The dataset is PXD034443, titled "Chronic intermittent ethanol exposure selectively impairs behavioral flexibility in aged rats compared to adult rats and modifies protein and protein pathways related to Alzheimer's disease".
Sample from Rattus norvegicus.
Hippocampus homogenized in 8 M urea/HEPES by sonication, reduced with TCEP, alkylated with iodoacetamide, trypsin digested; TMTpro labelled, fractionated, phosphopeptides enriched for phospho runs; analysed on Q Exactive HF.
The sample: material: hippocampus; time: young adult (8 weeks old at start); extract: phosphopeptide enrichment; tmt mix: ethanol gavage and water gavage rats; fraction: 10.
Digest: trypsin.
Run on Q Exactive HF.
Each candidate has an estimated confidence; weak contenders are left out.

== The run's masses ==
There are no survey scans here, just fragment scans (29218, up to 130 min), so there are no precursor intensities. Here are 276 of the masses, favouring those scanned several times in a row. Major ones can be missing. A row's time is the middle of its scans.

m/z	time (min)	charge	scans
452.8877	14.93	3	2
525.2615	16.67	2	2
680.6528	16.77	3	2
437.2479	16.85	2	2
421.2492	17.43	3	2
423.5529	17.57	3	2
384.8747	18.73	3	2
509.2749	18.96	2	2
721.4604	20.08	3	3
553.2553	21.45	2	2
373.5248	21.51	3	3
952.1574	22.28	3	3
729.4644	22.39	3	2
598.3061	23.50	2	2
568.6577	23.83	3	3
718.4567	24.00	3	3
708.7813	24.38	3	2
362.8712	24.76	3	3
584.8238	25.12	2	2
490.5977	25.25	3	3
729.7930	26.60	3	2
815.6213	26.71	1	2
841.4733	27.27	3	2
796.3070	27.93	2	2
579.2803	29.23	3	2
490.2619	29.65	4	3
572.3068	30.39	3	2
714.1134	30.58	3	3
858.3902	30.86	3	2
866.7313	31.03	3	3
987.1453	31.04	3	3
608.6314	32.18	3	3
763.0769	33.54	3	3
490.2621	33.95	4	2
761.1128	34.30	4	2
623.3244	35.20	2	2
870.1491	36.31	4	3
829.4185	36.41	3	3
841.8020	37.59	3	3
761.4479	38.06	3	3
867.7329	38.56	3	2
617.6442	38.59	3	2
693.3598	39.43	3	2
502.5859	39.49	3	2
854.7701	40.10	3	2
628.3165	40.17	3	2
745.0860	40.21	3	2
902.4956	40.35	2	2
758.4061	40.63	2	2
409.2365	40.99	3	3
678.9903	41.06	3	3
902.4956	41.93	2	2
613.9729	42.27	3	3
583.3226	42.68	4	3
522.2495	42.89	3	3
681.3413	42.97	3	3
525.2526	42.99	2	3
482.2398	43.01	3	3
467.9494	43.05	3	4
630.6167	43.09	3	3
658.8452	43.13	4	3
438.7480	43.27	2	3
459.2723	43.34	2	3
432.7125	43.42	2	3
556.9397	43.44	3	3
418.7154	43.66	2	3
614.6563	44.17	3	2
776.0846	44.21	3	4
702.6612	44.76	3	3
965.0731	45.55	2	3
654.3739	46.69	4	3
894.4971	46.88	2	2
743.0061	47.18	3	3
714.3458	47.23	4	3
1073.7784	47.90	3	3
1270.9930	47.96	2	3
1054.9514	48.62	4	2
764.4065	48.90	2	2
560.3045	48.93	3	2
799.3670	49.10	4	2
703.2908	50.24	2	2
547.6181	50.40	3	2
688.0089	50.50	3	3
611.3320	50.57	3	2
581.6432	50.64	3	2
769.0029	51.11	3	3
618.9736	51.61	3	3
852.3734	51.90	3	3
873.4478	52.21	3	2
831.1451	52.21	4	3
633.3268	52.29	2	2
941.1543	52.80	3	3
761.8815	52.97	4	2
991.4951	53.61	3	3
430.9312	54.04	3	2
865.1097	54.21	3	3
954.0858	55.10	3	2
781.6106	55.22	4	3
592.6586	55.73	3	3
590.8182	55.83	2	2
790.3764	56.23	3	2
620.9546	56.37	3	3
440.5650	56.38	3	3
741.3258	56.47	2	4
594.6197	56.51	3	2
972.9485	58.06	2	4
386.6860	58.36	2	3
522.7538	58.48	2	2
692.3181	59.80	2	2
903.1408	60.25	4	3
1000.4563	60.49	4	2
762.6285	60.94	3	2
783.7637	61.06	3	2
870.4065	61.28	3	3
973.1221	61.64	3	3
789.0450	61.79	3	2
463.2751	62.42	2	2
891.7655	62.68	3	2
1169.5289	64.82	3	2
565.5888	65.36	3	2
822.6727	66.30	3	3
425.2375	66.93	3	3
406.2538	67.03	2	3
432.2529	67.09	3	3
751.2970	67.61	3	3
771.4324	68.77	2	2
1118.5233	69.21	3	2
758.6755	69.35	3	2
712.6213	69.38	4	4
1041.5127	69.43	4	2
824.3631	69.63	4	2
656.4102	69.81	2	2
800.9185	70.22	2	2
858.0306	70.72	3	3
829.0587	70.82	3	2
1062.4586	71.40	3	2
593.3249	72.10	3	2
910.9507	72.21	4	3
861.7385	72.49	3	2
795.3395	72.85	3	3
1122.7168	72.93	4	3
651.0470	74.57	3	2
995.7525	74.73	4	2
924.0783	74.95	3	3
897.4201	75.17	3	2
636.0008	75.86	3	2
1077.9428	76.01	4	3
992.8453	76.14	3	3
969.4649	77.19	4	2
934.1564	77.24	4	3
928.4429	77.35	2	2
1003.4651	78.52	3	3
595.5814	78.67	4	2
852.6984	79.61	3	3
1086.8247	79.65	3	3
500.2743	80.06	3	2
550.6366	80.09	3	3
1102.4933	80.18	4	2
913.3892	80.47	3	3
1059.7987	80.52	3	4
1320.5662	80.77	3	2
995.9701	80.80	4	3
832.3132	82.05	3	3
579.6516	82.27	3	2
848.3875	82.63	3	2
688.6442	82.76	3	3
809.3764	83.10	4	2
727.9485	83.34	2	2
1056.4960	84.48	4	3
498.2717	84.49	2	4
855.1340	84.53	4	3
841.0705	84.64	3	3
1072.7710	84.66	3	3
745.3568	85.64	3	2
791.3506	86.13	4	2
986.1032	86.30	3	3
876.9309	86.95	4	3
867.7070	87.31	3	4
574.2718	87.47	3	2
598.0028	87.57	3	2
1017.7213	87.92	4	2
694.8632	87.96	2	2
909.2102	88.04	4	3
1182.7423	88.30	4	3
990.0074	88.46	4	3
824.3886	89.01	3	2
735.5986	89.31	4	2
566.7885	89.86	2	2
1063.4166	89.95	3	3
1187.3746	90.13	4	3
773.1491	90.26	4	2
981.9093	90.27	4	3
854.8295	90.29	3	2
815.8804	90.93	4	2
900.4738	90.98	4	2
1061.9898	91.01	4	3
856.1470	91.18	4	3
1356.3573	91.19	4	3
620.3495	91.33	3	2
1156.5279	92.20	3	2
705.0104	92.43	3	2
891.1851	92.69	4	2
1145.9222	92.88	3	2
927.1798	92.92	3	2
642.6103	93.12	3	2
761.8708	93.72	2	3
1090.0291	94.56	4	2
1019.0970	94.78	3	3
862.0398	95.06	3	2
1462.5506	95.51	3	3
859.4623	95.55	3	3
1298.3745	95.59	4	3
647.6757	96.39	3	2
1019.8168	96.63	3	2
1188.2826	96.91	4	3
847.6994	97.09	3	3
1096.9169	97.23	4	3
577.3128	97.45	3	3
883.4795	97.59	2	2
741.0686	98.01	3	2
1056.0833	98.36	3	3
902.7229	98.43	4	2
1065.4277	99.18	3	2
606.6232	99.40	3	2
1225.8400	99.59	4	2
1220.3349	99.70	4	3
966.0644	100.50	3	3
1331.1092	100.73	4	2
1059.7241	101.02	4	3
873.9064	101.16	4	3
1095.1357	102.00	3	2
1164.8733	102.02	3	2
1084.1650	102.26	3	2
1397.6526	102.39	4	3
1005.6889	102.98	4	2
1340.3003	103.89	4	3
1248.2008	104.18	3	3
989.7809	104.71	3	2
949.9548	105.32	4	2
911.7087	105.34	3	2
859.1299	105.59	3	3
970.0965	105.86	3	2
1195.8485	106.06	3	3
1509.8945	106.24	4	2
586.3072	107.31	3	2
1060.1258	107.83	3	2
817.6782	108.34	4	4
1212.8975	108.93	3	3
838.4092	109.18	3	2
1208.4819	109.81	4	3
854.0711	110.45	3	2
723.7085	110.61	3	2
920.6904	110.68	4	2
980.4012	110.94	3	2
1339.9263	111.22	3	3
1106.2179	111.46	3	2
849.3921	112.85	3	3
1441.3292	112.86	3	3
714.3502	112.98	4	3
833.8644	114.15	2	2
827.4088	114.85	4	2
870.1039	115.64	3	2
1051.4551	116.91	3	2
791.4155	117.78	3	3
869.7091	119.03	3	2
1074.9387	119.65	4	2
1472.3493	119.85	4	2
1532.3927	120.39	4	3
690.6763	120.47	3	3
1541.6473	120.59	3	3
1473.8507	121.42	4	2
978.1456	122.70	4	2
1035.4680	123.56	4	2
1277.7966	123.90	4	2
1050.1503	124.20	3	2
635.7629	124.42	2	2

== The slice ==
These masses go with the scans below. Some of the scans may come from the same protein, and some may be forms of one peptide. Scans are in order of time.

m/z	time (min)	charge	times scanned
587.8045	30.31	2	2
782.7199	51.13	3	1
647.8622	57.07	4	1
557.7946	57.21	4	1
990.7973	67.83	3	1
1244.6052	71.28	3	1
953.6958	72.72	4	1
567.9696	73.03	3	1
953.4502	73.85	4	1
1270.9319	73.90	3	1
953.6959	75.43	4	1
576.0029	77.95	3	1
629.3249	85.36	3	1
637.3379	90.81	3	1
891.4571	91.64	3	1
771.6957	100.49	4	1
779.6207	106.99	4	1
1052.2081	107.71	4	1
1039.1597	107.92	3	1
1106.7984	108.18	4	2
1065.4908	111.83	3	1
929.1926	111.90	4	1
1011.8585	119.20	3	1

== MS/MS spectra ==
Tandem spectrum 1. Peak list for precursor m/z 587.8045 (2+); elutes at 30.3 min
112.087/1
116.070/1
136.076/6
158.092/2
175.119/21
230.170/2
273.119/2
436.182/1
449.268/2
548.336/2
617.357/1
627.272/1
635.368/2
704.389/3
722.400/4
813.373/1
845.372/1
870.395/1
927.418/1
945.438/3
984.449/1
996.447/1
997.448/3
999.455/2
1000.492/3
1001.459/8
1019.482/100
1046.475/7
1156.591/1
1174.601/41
Peptide candidates:
1. (+304.21)-GSVSSYDR | near certain, 99%
Marked peaks:
Imm-R-NH3 112.087
Imm-Y 136.076
y1-NH3 158.092
y1 175.119
y2-NH3 273.119
y3-NH3 436.182
b2 449.268
b3 548.336
b4-H2O 617.357
y5 627.272
b4 635.368
b5-H2O 704.389
b5 722.400
y7 813.373
b7 1000.492
precursor 1174.601

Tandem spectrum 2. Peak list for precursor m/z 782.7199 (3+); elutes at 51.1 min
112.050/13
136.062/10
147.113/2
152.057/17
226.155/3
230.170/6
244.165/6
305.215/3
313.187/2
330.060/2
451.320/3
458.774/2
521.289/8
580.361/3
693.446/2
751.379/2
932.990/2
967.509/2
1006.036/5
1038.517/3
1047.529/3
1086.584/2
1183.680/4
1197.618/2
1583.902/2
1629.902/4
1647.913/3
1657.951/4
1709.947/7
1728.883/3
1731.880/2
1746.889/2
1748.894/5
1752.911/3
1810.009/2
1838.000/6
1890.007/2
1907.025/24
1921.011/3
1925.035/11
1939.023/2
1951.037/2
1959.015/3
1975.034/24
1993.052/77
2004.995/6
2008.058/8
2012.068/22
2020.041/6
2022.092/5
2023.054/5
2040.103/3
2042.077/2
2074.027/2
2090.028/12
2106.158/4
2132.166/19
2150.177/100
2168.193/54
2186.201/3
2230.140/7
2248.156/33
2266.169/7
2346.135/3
Peptide candidates: unassigned

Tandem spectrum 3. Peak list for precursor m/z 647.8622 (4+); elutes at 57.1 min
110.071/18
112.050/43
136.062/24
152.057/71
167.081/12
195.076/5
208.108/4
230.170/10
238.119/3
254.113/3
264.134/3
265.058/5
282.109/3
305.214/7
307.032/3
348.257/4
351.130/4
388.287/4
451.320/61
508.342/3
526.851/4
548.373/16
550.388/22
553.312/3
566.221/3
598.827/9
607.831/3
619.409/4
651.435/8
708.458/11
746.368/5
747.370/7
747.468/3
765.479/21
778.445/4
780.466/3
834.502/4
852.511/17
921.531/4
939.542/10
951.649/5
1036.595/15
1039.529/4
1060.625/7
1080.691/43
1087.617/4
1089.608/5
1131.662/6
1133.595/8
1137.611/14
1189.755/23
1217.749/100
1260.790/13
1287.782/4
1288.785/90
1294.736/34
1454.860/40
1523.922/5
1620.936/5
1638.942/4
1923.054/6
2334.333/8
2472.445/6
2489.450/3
Peptide candidates:
1. (+304.21)-LK(+304.21)TEHAPS(+79.97)PSSGGTVK(+304.21) | near certain, 99%
Marked peaks:
Imm-H 110.071
internal PS(+79.97) 265.058
intact tag 305.214
y1 451.320
y2 550.388
y9-H3PO4^2 553.312
y3 651.435
y4 708.458
y12-NH3^2 746.368
y5-H2O 747.468
y5 765.479
y6-H2O 834.502
y6 852.511
y7-H2O 921.531
y7 939.542
b3 951.649
y8 1036.595
b4 1080.691
a5 1189.755
b5 1217.749
a6 1260.790
b6 1288.785
b8-H3PO4 1454.860
b10-H3PO4 1638.942

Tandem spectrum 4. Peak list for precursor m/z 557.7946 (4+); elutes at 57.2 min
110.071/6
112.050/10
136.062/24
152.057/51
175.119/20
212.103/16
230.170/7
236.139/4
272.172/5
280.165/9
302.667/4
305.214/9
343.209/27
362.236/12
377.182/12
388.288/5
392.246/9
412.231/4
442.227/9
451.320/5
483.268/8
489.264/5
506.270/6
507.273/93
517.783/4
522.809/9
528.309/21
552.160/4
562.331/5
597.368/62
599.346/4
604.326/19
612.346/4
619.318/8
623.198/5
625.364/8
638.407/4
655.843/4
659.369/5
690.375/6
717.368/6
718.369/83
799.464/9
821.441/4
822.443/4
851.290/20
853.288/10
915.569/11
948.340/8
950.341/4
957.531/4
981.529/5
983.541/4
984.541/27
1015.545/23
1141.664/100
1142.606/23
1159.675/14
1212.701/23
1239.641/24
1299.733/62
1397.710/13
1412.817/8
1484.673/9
Peptide candidates:
1. (+304.21)-SDPNLSAPEK(+304.21)AS(+79.97)PAR | near certain, 99%
Marked peaks:
y1 175.119
internal PN 212.103
intact tag 305.214
y3 343.209
b1 392.246
y4-H3PO4 412.231
y5-H3PO4 483.268
b2-H2O 489.264
b2 507.273
y7-H3PO4^2 522.809
b3 604.326
y9^2 655.843
a4 690.375
b4 718.369
y6-H3PO4 915.569
y8-H3PO4 1141.664
y9-H3PO4 1212.701
y8 1239.641
y10-H3PO4 1299.733
y10 1397.710
y11-H3PO4 1412.817

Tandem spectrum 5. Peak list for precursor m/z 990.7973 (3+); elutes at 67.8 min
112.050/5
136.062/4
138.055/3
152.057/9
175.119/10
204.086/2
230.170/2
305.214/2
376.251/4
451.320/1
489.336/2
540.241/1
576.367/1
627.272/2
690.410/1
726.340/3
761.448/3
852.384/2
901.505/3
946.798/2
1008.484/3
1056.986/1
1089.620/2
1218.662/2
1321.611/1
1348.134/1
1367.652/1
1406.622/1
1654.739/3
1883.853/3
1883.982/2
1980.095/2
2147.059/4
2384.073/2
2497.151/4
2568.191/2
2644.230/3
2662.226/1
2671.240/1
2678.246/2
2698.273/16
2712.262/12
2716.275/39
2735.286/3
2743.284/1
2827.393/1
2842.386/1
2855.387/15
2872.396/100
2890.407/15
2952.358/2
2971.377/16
Peptide candidates:
1. (+304.21)-ALSNATGAVESTSQAGDRGS(+79.97)VSSYDR | likely, 80%
2. (+304.21)-ALSNATGAVES(+79.97)TSQAGDRGSVSSYDR | long shot, 10%
3. (+304.21)-ALSNATGAVESTS(+79.97)QAGDRGSVSSYDR | long shot, 5%
Marked peaks under the best match:
y1 175.119
intact tag 305.214
b1 376.251
b2 489.336
y4 540.241
b3 576.367
y5 627.272
b4 690.410
y6 726.340
b5 761.448
y8-H3PO4 852.384
b7-H2O 901.505
y9-H3PO4 1008.484
b9 1089.620
b10 1218.662
y16-H3PO4 1654.739
b20-H3PO4 2147.059
y24-H3PO4 2384.073
y25-H3PO4 2497.151
b25-H3PO4 2698.273

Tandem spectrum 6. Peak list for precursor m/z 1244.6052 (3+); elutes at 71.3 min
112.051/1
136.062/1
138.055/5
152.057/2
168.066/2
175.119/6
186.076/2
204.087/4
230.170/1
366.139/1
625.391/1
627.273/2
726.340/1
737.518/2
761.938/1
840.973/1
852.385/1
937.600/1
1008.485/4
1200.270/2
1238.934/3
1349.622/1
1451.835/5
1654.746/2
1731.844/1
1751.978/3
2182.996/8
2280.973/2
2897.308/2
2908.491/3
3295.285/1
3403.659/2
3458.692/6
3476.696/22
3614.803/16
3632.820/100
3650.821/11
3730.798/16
Peptide candidates:
1. (+304.21)-K(+304.21)AEGAALSN(+0.98)ATGAVESTSQAGDRGS(+79.97)VSSYDR | very likely, 90%
Marked peaks:
y1 175.119
b7^2 625.391
y5 627.273
y6 726.340
b1 737.518
b10^2 761.938
b12^2 840.973
y8-H3PO4 852.385
b3 937.600
y9-H3PO4 1008.485
precursor-NH3^3 1238.934
b9 1451.835
y16-H3PO4 1654.746
b13 1751.978
y22-H3PO4 2182.996
y22 2280.973
y30-H3PO4 2897.308
b25-H3PO4 2908.491

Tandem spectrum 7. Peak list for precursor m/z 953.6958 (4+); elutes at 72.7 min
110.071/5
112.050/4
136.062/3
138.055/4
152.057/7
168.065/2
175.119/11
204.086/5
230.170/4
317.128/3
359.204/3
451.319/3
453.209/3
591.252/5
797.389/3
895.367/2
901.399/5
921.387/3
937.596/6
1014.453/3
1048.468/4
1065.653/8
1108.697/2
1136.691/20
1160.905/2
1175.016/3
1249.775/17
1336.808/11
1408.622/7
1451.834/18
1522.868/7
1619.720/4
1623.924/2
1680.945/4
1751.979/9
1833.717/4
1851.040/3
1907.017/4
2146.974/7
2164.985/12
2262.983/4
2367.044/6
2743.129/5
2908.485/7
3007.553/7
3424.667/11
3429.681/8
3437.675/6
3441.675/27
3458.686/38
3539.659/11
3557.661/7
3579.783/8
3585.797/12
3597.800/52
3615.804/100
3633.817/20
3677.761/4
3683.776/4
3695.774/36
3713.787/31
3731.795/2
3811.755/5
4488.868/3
Relative to scan 6, this peptide measures about 79.96 Da heavier. Recurring here: that scan's b3, b9 and y1.
Peptide candidates:
1. (+304.21)-K(+304.21)AEGAALSN(+0.98)AT(+79.97)GAVES(+79.97)TSQAGDRGSVSSYDR | very likely, 90%
Marked peaks:
y1 175.119
y3 453.209
b3 937.596
b5 1065.653
a6 1108.697
b6 1136.691
b7 1249.775
b8 1336.808
b9 1451.834
b10 1522.868
b29-H3PO4 3424.667
b30-H3PO4 3539.659
precursor 3811.755

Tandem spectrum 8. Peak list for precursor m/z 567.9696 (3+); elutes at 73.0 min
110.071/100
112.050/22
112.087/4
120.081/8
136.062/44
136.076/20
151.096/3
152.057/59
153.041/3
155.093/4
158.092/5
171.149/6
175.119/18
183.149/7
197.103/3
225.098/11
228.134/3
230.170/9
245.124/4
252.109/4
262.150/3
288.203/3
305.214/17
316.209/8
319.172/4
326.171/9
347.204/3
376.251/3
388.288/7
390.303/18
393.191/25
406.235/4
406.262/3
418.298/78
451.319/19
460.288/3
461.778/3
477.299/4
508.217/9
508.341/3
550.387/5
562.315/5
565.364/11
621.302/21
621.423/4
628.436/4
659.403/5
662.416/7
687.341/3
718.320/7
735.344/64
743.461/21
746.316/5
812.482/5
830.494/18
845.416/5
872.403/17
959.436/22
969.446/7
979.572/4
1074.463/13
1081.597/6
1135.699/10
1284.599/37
Peptide candidates:
1. (+304.21)-IPLN(+0.98)SHNLDMSR | near certain, 99%
Marked peaks:
Imm-H 110.071
Imm-R-NH3 112.087
y1-NH3 158.092
y1 175.119
internal SH-CO 197.103
internal SH 225.098
internal NL 228.134
y2-NH3 245.124
internal HN 252.109
y2 262.150
intact tag 305.214
internal PLN(+0.98) 326.171
a1 390.303
y3 393.191
b1 418.298
y4 508.217
y5 621.302
b3 628.436
y6-NH3 718.320
y6 735.344
b4 743.461
b5-H2O 812.482
b5 830.494
y7 872.403
y8 959.436
y9 1074.463
b7 1081.597
y11 1284.599

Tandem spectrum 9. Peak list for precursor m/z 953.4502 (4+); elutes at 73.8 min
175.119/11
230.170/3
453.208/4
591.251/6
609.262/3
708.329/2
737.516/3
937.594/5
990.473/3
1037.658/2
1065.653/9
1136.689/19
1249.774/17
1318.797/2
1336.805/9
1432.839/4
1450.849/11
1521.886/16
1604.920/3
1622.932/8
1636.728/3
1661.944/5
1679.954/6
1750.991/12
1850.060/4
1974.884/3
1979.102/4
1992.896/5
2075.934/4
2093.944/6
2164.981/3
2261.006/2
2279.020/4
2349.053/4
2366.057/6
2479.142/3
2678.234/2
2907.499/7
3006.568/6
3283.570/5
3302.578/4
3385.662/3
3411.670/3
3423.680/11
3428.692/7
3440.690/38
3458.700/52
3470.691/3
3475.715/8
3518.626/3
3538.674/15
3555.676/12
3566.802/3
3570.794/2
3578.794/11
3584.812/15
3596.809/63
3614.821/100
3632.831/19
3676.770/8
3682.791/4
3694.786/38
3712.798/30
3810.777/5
Peptide candidates:
1. (+304.21)-K(+304.21)AEGAALSNATGAVESTSQAGDRGS(+79.97)VSS(+79.97)YDR | long shot, 15%
2. (+304.21)-K(+304.21)AEGAALSNATGAVESTSQAGDRGS(+79.97)VS(+79.97)SYDR | long shot, 15%
3. (+304.21)-K(+304.21)AEGAALSNATGAVES(+79.97)TSQAGDRGSVSS(+79.97)YDR | long shot, 15%
4. (+304.21)-K(+304.21)AEGAALSNATGAVES(+79.97)TSQAGDRGSVS(+79.97)SYDR | long shot, 15%
Marked peaks under the best match:
y1 175.119
y3 453.208
y5-H3PO4 609.262
y6-H3PO4 708.329
b1 737.516
b3 937.594
a5 1037.658
b5 1065.653
b6 1136.689
b7 1249.774
b8-H2O 1318.797
b8 1336.805
b9-H2O 1432.839
b9 1450.849
b10 1521.886
b11-H2O 1604.920
b11 1622.932
b12-H2O 1661.944
b12 1679.954
b13 1750.991
b14 1850.060
b15 1979.102
b25-H3PO4 2907.499
b26-H3PO4 3006.568
b29-H3PO4 3423.680
b30-H3PO4 3538.674
precursor 3810.777

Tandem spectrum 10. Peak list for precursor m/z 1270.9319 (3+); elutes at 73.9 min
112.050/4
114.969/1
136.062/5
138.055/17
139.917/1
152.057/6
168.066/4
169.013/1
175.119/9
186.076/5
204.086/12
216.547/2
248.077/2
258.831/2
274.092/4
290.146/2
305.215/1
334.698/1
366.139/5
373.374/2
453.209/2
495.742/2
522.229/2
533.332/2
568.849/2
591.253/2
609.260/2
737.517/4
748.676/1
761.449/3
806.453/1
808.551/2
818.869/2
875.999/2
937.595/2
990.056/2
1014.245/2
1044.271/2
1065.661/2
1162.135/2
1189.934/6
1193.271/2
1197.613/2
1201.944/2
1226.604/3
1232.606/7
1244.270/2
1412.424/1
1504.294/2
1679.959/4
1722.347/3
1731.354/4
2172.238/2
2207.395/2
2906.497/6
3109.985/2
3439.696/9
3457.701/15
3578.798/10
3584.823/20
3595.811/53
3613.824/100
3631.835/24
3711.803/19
Peptide candidates:
1. (+304.21)-K(+304.21)AEGAALSNATGAVESTSQAGDRGS(+79.97)VSS(+79.97)YDR | long shot, 20%
2. (+304.21)-K(+304.21)AEGAALSNATGAVESTS(+79.97)QAGDRGSVSS(+79.97)YDR | long shot, 20%
3. (+304.21)-K(+304.21)AEGAALSNATGAVES(+79.97)TSQAGDRGSVSS(+79.97)YDR | long shot, 20%
4. (+304.21)-K(+304.21)AEGAALSNATGAVEST(+79.97)SQAGDRGSVSS(+79.97)YDR | long shot, 5%
Marked peaks under the best match:
y1 175.119
y2 290.146
intact tag 305.215
y3 453.209
y4-H3PO4 522.229
b5^2 533.332
b6^2 568.849
y5-H3PO4 609.260
b1 737.517
b10^2 761.449
b2 808.551
b13^2 875.999
b3 937.595
b15^2 990.056
b5 1065.661
b12 1679.959

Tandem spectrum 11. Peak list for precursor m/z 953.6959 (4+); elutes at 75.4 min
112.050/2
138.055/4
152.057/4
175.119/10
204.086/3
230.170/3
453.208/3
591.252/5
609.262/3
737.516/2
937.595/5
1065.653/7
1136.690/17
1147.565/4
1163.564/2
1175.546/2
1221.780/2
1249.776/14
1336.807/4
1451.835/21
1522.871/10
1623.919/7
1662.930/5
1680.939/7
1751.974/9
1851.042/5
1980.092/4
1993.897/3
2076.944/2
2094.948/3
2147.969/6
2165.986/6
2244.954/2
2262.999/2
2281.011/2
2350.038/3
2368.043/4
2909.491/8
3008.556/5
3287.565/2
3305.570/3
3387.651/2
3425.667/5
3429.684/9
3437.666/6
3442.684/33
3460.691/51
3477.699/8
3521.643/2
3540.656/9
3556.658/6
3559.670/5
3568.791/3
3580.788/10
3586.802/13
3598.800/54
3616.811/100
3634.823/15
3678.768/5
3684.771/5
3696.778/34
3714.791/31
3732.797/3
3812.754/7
Same precursor as scan 7, but 3 min later. A modification may sit on another residue here, which would move the fragments between the two sites. Shared peaks include scan 7's b5, b6, b7, b8, b9, b10, y1 and y3.
Peptide candidates:
1. (+304.21)-K(+304.21)AEGAALSN(+0.98)AT(+79.97)GAVESTSQAGDRGSVSS(+79.97)YDR | very likely, 90%
Marked peaks:
y1 175.119
y3 453.208
y5-H3PO4 609.262
b1 737.516
b3 937.595
b5 1065.653
b6 1136.690
a7 1221.780
b7 1249.776
b8 1336.807
b9 1451.835
b10 1522.871
b12-H3PO4 1662.930

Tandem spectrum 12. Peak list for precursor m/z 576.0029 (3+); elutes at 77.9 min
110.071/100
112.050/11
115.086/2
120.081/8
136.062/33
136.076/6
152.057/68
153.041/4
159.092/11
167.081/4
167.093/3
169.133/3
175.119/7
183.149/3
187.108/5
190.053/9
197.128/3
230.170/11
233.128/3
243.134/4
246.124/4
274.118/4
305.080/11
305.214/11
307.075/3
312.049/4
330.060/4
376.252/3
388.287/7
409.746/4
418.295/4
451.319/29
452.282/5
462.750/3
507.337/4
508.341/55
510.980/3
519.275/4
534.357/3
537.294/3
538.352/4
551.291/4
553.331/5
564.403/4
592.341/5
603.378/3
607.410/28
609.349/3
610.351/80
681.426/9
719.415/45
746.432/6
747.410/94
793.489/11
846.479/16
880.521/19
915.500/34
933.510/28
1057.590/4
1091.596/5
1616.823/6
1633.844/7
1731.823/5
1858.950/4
Peptide candidates:
1. (+304.21)-FTGHVSWVGK(+304.21) | near certain, 99%
Marked peaks:
Imm-H 110.071
Imm-F 120.081
Imm-W 159.092
internal VS 187.108
internal SW-CO 246.124
internal SW 274.118
intact tag 305.214
y1 451.319
b1 452.282
y2 508.341
b7-H2O^2 551.291
b2 553.331
b3-H2O 592.341
y3 607.410
b3 610.351
a4 719.415
b4 747.410
y4 793.489
b5 846.479
y5 880.521
b6-H2O 915.500
b6 933.510

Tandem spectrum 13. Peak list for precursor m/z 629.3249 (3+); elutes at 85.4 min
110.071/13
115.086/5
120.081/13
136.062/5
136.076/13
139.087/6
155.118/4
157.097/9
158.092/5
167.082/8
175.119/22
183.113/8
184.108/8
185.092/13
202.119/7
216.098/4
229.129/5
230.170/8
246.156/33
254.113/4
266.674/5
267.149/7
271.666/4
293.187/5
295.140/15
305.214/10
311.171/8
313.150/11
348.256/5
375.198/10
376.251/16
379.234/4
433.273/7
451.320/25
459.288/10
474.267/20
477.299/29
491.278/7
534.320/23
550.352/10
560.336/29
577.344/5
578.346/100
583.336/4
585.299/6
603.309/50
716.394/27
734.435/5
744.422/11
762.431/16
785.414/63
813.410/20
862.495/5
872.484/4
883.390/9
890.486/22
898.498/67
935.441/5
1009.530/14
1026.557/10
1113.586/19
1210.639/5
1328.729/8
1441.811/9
Peptide candidates:
1. (+304.21)-ATTPSQLS(+79.97)IEVEAR | near certain, 99%
Marked peaks:
internal PS-CO 157.097
y1-NH3 158.092
internal PS-H2O 167.082
y1 175.119
internal PS 185.092
internal SQ 216.098
y2-NH3 229.129
y2 246.156
internal PSQ-H2O 295.140
intact tag 305.214
internal PSQ 313.150
a1 348.256
y3 375.198
b1 376.251
b2-H2O 459.288
y4 474.267
b2 477.299
a3 550.352
b3-H2O 560.336
b3 578.346
y5-H2O 585.299
y5 603.309
y6 716.394
a5 734.435
b5-H2O 744.422
b5 762.431
y7-H3PO4 785.414
a6 862.495
b6-H2O 872.484
y7 883.390
b6 890.486
y8-H3PO4 898.498
y9-H3PO4 1026.557
y10-H3PO4 1113.586
y11-H3PO4 1210.639

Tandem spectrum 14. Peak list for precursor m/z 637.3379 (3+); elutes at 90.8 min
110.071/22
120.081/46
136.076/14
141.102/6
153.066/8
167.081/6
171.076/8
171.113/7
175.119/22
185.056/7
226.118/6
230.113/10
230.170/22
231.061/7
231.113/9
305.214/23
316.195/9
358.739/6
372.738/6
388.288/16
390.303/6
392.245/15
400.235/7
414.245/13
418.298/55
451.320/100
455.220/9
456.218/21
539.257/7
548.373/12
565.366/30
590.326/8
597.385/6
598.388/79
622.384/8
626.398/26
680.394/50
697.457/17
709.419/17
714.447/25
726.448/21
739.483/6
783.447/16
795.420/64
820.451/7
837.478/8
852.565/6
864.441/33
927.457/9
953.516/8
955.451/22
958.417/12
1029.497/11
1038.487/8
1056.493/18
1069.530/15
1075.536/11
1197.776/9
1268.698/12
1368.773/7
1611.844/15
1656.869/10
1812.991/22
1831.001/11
Peptide candidates:
1. (+304.21)-LFDDC(+57.02)TQQFK(+304.21) | near certain, 99%
Marked peaks:
Imm-F 120.081
internal TQ 230.113
internal DD 231.061
intact tag 305.214
a1 390.303
b1 418.298
y1 451.320
b2 565.366
y2 598.388
b3 680.394
y3-NH3 709.419
y3 726.448
b4 795.420
y4-NH3 837.478
a5 927.457
b5 955.451
b6-H2O 1038.487
b6 1056.493

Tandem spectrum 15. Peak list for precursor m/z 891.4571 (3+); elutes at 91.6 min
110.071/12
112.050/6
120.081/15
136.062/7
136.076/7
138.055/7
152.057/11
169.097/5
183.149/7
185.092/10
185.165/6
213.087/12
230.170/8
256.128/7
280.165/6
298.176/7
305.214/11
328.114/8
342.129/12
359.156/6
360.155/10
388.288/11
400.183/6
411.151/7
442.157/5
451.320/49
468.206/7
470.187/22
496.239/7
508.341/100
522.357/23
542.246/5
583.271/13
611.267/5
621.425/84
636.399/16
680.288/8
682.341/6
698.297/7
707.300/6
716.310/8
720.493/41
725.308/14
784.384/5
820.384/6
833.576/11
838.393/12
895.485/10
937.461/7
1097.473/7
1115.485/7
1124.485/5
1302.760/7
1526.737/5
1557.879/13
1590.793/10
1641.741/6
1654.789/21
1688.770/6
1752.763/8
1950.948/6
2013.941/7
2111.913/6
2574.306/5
Peptide candidates:
1. EDSPLSSPSSQPGTPDEQLVLGK(+304.21) | very likely, 90%
Marked peaks:
internal SP 185.092
internal PD 213.087
internal PGT 256.128
internal SPL-H2O 280.165
internal SPL 298.176
intact tag 305.214
internal PDE 342.129
internal SSPS 359.156
internal PSSQ 400.183
b4-H2O 411.151
y1 451.320
internal PGTPD 468.206
internal PDEQ 470.187
y2 508.341
b5 542.246
internal PDEQL 583.271
b6-H2O 611.267
y3 621.425
internal PDEQLV 682.341
b7-H2O 698.297
b7 716.310
y4 720.493
y5 833.576
b11-H2O 1097.473
b11 1115.485
y9 1302.760
y12 1557.879

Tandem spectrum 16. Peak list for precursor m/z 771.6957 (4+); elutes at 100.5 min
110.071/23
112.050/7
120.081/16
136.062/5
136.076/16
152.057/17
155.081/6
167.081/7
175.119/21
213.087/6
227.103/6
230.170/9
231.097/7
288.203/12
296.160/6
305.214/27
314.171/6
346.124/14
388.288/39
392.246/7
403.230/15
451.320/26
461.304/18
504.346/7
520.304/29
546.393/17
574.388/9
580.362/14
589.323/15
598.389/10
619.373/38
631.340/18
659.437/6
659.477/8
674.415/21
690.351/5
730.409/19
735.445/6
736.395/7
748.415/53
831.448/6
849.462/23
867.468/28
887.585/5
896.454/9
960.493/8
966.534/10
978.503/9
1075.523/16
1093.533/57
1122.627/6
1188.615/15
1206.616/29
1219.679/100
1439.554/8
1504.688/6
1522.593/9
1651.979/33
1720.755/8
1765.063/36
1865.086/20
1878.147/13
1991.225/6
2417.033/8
Peptide candidates:
1. (+304.21)-SQVETEDLILK(+304.21)PGVVHVIDIDR | near certain, 99%
Marked peaks:
Imm-H 110.071
internal PG 155.081
y1 175.119
internal ET-H2O 213.087
internal ET 231.097
intact tag 305.214
internal TED 346.124
b1 392.246
y3 403.230
b2 520.304
internal LK(+304.21) 546.393
b3 619.373
y5 631.340
internal ILK(+304.21) 659.477
y6 730.409
b4 748.415
b5-H2O 831.448
b5 849.462
y7 867.468
b6-H2O 960.493
y8 966.534
b6 978.503
b7-H2O 1075.523
b7 1093.533
y10 1122.627
b8-H2O 1188.615
b8 1206.616
y11 1219.679
y12 1651.979
y13 1765.063
b11 1865.086
y14 1878.147
y15 1991.225

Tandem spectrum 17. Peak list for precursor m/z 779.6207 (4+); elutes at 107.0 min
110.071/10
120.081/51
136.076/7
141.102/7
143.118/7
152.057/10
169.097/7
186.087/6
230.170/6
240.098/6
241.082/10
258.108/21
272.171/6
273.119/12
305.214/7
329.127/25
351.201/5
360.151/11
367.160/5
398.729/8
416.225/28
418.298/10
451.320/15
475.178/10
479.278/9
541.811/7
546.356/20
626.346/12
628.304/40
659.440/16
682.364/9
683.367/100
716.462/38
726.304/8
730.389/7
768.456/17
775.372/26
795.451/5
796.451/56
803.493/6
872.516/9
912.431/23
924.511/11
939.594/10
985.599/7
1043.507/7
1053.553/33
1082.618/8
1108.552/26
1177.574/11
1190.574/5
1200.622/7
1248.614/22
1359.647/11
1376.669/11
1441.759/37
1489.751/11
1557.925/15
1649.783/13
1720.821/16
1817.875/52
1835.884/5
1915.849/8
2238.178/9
Peptide candidates:
1. (+304.21)-SSFGIQEFPAC(+57.02)IQAS(+79.97)PVHFPN(+0.98)GSPR | likely, 70%
Marked peaks:
Imm-H 110.071
Imm-F 120.081
internal PA-CO 141.102
internal PA 169.097
internal QE-H2O 240.098
internal QE 258.108
y2 272.171
intact tag 305.214
internal PAC(+57.02) 329.127
y4 416.225
b2 479.278
b3 626.346
y6 628.304
b4 683.367
a5 768.456
y7 775.372
b5 796.451
y8 912.431
b6 924.511
b7 1053.553
y10 1108.552
y11-H3PO4 1177.574
b8 1200.622
y12-H3PO4 1248.614
y13-H3PO4 1376.669
y14-H3PO4 1489.751
y15-H3PO4 1649.783
y16-H3PO4 1720.821
y17-H3PO4 1817.875
y17 1915.849

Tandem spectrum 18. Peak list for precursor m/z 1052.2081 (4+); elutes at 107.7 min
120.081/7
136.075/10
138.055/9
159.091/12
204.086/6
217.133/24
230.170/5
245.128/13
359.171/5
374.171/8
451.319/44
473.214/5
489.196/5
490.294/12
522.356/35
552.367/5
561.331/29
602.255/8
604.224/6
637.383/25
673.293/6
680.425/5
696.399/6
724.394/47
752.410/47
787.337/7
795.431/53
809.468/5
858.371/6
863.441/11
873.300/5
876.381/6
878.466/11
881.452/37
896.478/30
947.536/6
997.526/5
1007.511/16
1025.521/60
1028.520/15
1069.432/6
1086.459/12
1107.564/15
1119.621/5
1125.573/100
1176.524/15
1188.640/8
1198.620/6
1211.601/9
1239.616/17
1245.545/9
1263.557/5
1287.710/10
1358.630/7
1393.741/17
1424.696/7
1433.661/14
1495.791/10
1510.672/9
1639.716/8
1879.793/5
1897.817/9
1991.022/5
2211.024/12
Peptide candidates:
1. (+304.21)-GQAYATEWS(+79.97)DDESGNPFGGNEANGGANPFEDDAK(+304.21) | very likely, 95%
Marked peaks:
Imm-F 120.081
Imm-Y 136.075
Imm-W 159.091
internal PF-CO 217.133
internal PF 245.128
internal NPF 359.171
internal PFE 374.171
y1 451.319
internal PFGGN 473.214
internal PFED 489.196
b2 490.294
y2 522.356
b3 561.331
internal PFGGNE 602.255
internal PFEDD 604.224
y3 637.383
a4 696.399
b4 724.394
y4 752.410
b5 795.431
y5-H2O 863.441
b6-H2O 878.466
y5 881.452
b6 896.478
a7 997.526
b7-H2O 1007.511
b7 1025.521
y6 1028.520
y7-H2O 1107.564
y7 1125.573
b8 1211.601
y8 1239.616
y11 1424.696
b11-H3PO4 1510.672
b12-H3PO4 1639.716
b15-H3PO4 1897.817
y19 2211.024

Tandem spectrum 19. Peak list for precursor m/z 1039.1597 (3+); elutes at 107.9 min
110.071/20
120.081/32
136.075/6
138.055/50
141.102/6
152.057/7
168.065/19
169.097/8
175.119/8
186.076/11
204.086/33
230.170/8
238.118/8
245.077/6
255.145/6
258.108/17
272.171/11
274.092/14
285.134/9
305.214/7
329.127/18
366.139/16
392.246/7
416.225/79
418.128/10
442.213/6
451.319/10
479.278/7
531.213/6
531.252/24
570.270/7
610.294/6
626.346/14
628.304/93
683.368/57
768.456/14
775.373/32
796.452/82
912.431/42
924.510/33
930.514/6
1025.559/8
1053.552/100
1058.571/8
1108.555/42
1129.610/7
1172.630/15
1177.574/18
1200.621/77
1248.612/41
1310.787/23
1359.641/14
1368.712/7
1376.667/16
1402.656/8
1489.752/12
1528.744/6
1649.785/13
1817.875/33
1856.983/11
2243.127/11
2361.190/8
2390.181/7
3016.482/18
Peptide candidates:
1. (+304.21)-SSFGIQEFPAC(+57.02)IQAS(+79.97)PVHFPN(+0.98)GSPR | very likely, 90%
Marked peaks:
Imm-H 110.071
Imm-F 120.081
internal PA-CO 141.102
internal PA 169.097
y1 175.119
y2-NH3 255.145
internal QE 258.108
y2 272.171
internal HF 285.134
intact tag 305.214
internal PAC(+57.02) 329.127
b1 392.246
y4 416.225
internal PAC(+57.02)I 442.213
b2 479.278
y5 531.252
internal PAC(+57.02)IQ 570.270
y6-H2O 610.294
b3 626.346
y6 628.304
b4 683.368
a5 768.456
y7 775.373
b5 796.452
y8 912.431
b6 924.510
a7 1025.559
b7 1053.552
y10 1108.555
a8 1172.630
y11-H3PO4 1177.574
b8 1200.621
y12-H3PO4 1248.612
b10 1368.712
y13-H3PO4 1376.667
y14-H3PO4 1489.752
b11 1528.744
y15-H3PO4 1649.785
y17-H3PO4 1817.875
b18-H3PO4 2243.127
b19-H3PO4 2390.181

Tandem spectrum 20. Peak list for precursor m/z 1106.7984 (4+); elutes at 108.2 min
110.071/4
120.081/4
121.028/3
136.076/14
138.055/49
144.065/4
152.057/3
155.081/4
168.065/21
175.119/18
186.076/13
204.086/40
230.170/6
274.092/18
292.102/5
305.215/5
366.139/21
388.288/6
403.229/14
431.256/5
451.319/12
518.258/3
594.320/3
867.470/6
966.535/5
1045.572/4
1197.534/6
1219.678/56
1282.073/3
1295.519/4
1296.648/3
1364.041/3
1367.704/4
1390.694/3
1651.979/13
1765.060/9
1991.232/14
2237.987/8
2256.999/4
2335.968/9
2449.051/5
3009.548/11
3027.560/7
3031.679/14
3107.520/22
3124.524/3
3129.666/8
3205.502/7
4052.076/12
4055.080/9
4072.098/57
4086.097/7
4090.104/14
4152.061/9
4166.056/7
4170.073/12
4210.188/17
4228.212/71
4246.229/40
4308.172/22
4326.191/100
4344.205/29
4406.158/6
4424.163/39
Compared with scan 16, this peptide measures about 1340.41 Da heavier. Shared peaks include that scan's y1, y3, y7, y8, y11, y12, y13 and y15. Shifted by that mass: that scan's b11 to 3205.502 (b21 here).
Peptide candidates:
1. (+304.21)-GS(+79.97)YMEVEDNRS(+79.97)QVETEDLILK(+304.21)PGVVHVIDIDR | toss-up, 55%
2. (+304.21)-GS(+79.97)YMEVEDNRSQVET(+79.97)EDLILK(+304.21)PGVVHVIDIDR | long shot, 30%
Marked peaks under the best match:
Imm-H 110.071
Imm-Y 136.076
y1 175.119
intact tag 305.215
y3 403.229
b2-H3PO4 431.256
y4 518.258
b3-H3PO4 594.320
y7 867.470
y8 966.535
b8-H3PO4 1197.534
y11 1219.678
b8 1295.519
y12 1651.979
y13 1765.060
y15 1991.232
b17-H3PO4 2335.968
b18-H3PO4 2449.051
y24-H3PO4 3031.679
b21-H3PO4 3107.520
y24 3129.666
b21 3205.502
b31-H3PO4 4152.061
precursor 4424.163

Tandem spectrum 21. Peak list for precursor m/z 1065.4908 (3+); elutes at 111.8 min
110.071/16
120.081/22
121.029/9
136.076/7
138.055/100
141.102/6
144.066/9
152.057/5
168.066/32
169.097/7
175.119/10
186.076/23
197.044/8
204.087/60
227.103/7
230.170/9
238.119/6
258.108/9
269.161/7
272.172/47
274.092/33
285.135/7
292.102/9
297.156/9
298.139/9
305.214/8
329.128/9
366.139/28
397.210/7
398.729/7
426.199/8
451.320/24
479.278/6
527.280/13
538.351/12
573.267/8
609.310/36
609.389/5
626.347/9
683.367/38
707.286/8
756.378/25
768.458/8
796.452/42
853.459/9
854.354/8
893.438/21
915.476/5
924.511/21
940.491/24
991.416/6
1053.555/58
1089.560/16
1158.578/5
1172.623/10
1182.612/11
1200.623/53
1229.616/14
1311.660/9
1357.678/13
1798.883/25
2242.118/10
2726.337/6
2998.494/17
Against scan 19, this peptide measures about 78.99 Da heavier. Recurring here: scan 19's b3, b4, b5, b6, b7, b8, y1 and y2. Moved by the same mass: scan 19's y6 to 707.286, y7 to 854.354, y8 to 991.416.
Peptide candidates:
1. (+304.21)-SSFGIQEFPAC(+57.02)IQAS(+79.97)PVHFPNGS(+79.97)PR | near certain, 99%
Marked peaks:
Imm-H 110.071
Imm-F 120.081
internal PA-CO 141.102
internal PA 169.097
y1 175.119
internal QE 258.108
y2 272.172
internal HF 285.135
intact tag 305.214
internal PAC(+57.02) 329.128
b2 479.278
y6-H3PO4 609.310
b3 626.347
b4 683.367
y6 707.286
y7-H3PO4 756.378
a5 768.458
b5 796.452
y7 854.354
y8-H3PO4 893.438
b6 924.511
y8 991.416
b7 1053.555
y10-H3PO4 1089.560
a8 1172.623
b8-H2O 1182.612
b8 1200.623

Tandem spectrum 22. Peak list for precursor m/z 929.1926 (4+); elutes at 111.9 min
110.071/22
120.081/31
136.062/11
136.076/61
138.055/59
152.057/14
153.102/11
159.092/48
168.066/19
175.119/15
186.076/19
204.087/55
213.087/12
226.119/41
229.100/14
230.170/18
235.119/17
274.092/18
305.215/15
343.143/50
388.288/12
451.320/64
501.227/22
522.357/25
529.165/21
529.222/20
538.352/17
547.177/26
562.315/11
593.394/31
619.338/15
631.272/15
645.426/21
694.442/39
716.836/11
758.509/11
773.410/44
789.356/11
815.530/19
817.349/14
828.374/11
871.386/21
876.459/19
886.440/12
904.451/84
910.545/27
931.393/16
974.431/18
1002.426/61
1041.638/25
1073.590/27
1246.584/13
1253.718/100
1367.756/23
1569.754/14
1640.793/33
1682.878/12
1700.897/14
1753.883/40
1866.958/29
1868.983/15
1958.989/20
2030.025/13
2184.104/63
Peptide candidates:
1. (+304.21)-STS(+79.97)GPGMPMNWPQFEEWNPDLPHTAAK(+304.21) | toss-up, 55%
2. (+304.21)-S(+79.97)TSGPGMPMNWPQFEEWNPDLPHTAAK(+304.21) | long shot, 25%
3. (+304.21)-ST(+79.97)SGPGMPMNWPQFEEWNPDLPHTAAK(+304.21) | long shot, 15%
Marked peaks under the best match:
Imm-H 110.071
Imm-F 120.081
Imm-W 159.092
internal PD 213.087
internal PQ 226.119
internal MP 229.100
internal PH 235.119
intact tag 305.215
internal PMN 343.143
y1 451.320
y2 522.357
internal PMNW 529.222
b3-H3PO4 562.315
y3 593.394
b4-H3PO4 619.338
internal PQFEE 631.272
y4 694.442
b6-H3PO4 773.410
internal PQFEEW 817.349
b6 871.386
b7-H3PO4 904.451
y6-H2O 910.545
a7 974.431
b7 1002.426
y7 1041.638
b10-H3PO4 1246.584
y9 1253.718
y10 1367.756
y12 1682.878
y14 1958.989
y16 2184.104

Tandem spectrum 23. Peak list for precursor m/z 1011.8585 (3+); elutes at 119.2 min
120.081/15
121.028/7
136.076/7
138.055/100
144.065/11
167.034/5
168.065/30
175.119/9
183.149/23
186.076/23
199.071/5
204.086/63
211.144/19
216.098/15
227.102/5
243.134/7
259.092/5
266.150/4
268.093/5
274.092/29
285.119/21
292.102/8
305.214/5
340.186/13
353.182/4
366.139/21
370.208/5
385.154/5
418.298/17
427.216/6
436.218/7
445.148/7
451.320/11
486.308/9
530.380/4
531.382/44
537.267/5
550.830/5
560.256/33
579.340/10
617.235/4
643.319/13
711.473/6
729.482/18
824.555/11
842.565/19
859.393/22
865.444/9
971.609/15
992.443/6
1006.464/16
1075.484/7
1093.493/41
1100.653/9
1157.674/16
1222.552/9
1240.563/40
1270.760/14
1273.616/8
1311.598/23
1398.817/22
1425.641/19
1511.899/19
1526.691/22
Peptide candidates:
1. (+304.21)-IIPTLEEGLQLPS(+79.97)PTATSQLPLESD | likely, 70%
2. (+304.21)-IIPTLEEGLQLPSPTATS(+79.97)QLPLESD | long shot, 15%
3. (+304.21)-IIPTLEEGLQLPSPTAT(+79.97)SQLPLESD | long shot, 5%
4. (+304.21)-IIPTLEEGLQLPSPT(+79.97)ATSQLPLESD | long shot, 5%
Marked peaks under the best match:
intact tag 305.214
internal PLE 340.186
b1 418.298
internal PLES 427.216
b2 531.382
y5 560.256
b4-H2O 711.473
b4 729.482
b5-H2O 824.555
b5 842.565
b6 971.609
b7 1100.653
b8 1157.674
b9 1270.760
b10 1398.817
b11 1511.899

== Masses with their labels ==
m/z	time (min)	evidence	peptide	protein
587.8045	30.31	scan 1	(+304.21)-GSVSSYDR	Pacsin1
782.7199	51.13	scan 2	unknown	-
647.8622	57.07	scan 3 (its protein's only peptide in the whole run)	(+304.21)-LK(+304.21)TEHAPS(+79.97)PSSGGTVK(+304.21)	Cdk13 (rests on one peptide)
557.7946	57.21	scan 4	(+304.21)-SDPNLSAPEK(+304.21)AS(+79.97)PAR	Dock4
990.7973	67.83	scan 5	(+304.21)-ALSNATGAVESTSQAGDRGS(+79.97)VSSYDR (site uncertain)	Pacsin1
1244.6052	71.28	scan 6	(+304.21)-K(+304.21)AEGAALSN(+0.98)ATGAVESTSQAGDRGS(+79.97)VSSYDR	Pacsin1
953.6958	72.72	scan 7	(+304.21)-K(+304.21)AEGAALSN(+0.98)AT(+79.97)GAVES(+79.97)TSQAGDRGSVSSYDR	Pacsin1
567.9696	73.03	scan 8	(+304.21)-IPLN(+0.98)SHNLDMSR	Ermn
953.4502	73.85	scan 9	(+304.21)-K(+304.21)AEGAALSNATGAVESTSQAGDRGS(+79.97)VSS(+79.97)YDR (only a guess)	Pacsin1, if the peptide is right
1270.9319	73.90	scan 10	(+304.21)-K(+304.21)AEGAALSNATGAVESTSQAGDRGS(+79.97)VSS(+79.97)YDR (only a guess)	Pacsin1, if the peptide is right
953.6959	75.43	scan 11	(+304.21)-K(+304.21)AEGAALSN(+0.98)AT(+79.97)GAVESTSQAGDRGSVSS(+79.97)YDR	Pacsin1
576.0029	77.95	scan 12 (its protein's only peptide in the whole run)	(+304.21)-FTGHVSWVGK(+304.21)	Acot9 (rests on one peptide)
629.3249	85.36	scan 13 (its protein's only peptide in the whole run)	(+304.21)-ATTPSQLS(+79.97)IEVEAR	Nhsl2 (rests on one peptide)
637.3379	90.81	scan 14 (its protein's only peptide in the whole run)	(+304.21)-LFDDC(+57.02)TQQFK(+304.21)	Ppp2r5c (rests on one peptide)
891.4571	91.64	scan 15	EDSPLSSPSSQPGTPDEQLVLGK(+304.21)	Ermn
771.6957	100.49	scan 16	(+304.21)-SQVETEDLILK(+304.21)PGVVHVIDIDR	Aqp4
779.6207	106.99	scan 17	(+304.21)-SSFGIQEFPAC(+57.02)IQAS(+79.97)PVHFPN(+0.98)GSPR (uncertain)	Dock4, if the peptide is right
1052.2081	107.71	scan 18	(+304.21)-GQAYATEWS(+79.97)DDESGNPFGGNEANGGANPFEDDAK(+304.21)	Pacsin1
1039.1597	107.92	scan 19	(+304.21)-SSFGIQEFPAC(+57.02)IQAS(+79.97)PVHFPN(+0.98)GSPR	Dock4
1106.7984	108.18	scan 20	(+304.21)-GS(+79.97)YMEVEDNRS(+79.97)QVETEDLILK(+304.21)PGVVHVIDIDR (site uncertain)	Aqp4
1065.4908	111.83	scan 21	(+304.21)-SSFGIQEFPAC(+57.02)IQAS(+79.97)PVHFPNGS(+79.97)PR	Dock4
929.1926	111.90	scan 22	(+304.21)-STS(+79.97)GPGMPMNWPQFEEWNPDLPHTAAK(+304.21) (site uncertain)	Pacsin1
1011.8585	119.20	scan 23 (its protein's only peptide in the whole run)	(+304.21)-IIPTLEEGLQLPS(+79.97)PTATSQLPLESD (site uncertain)	Hnrnpk (rests on one peptide)

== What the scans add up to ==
- Scans 1, 5, 6, 7, 11, 18 and 22: 5 peptides of Protein kinase C and casein kinase substrate in neurons protein 1 (Pacsin1, Q9Z0W5). These scans cover residues 286-312 and 319-383 of its 441 residues. Scans 9 and 10 may belong here too.
- Scans 4, 19 and 21: 2 peptides of Dedicator of cytokinesis 4 (Dock4, A0ABK0M0Z5). These scans cover residues 1584-1608 and 1749-1763 of its 1930 residues. Scan 17 may belong here too.
- Scans 8 and 15: 2 peptides of Ermin (Ermn, Q5RJL0). These scans cover residues 117-128 and 222-244 of its 282 residues.
- Scans 16 and 20: 2 peptides of Aquaporin-4 (Aqp4, P47863). These scans cover residues 275-306 of its 323 residues.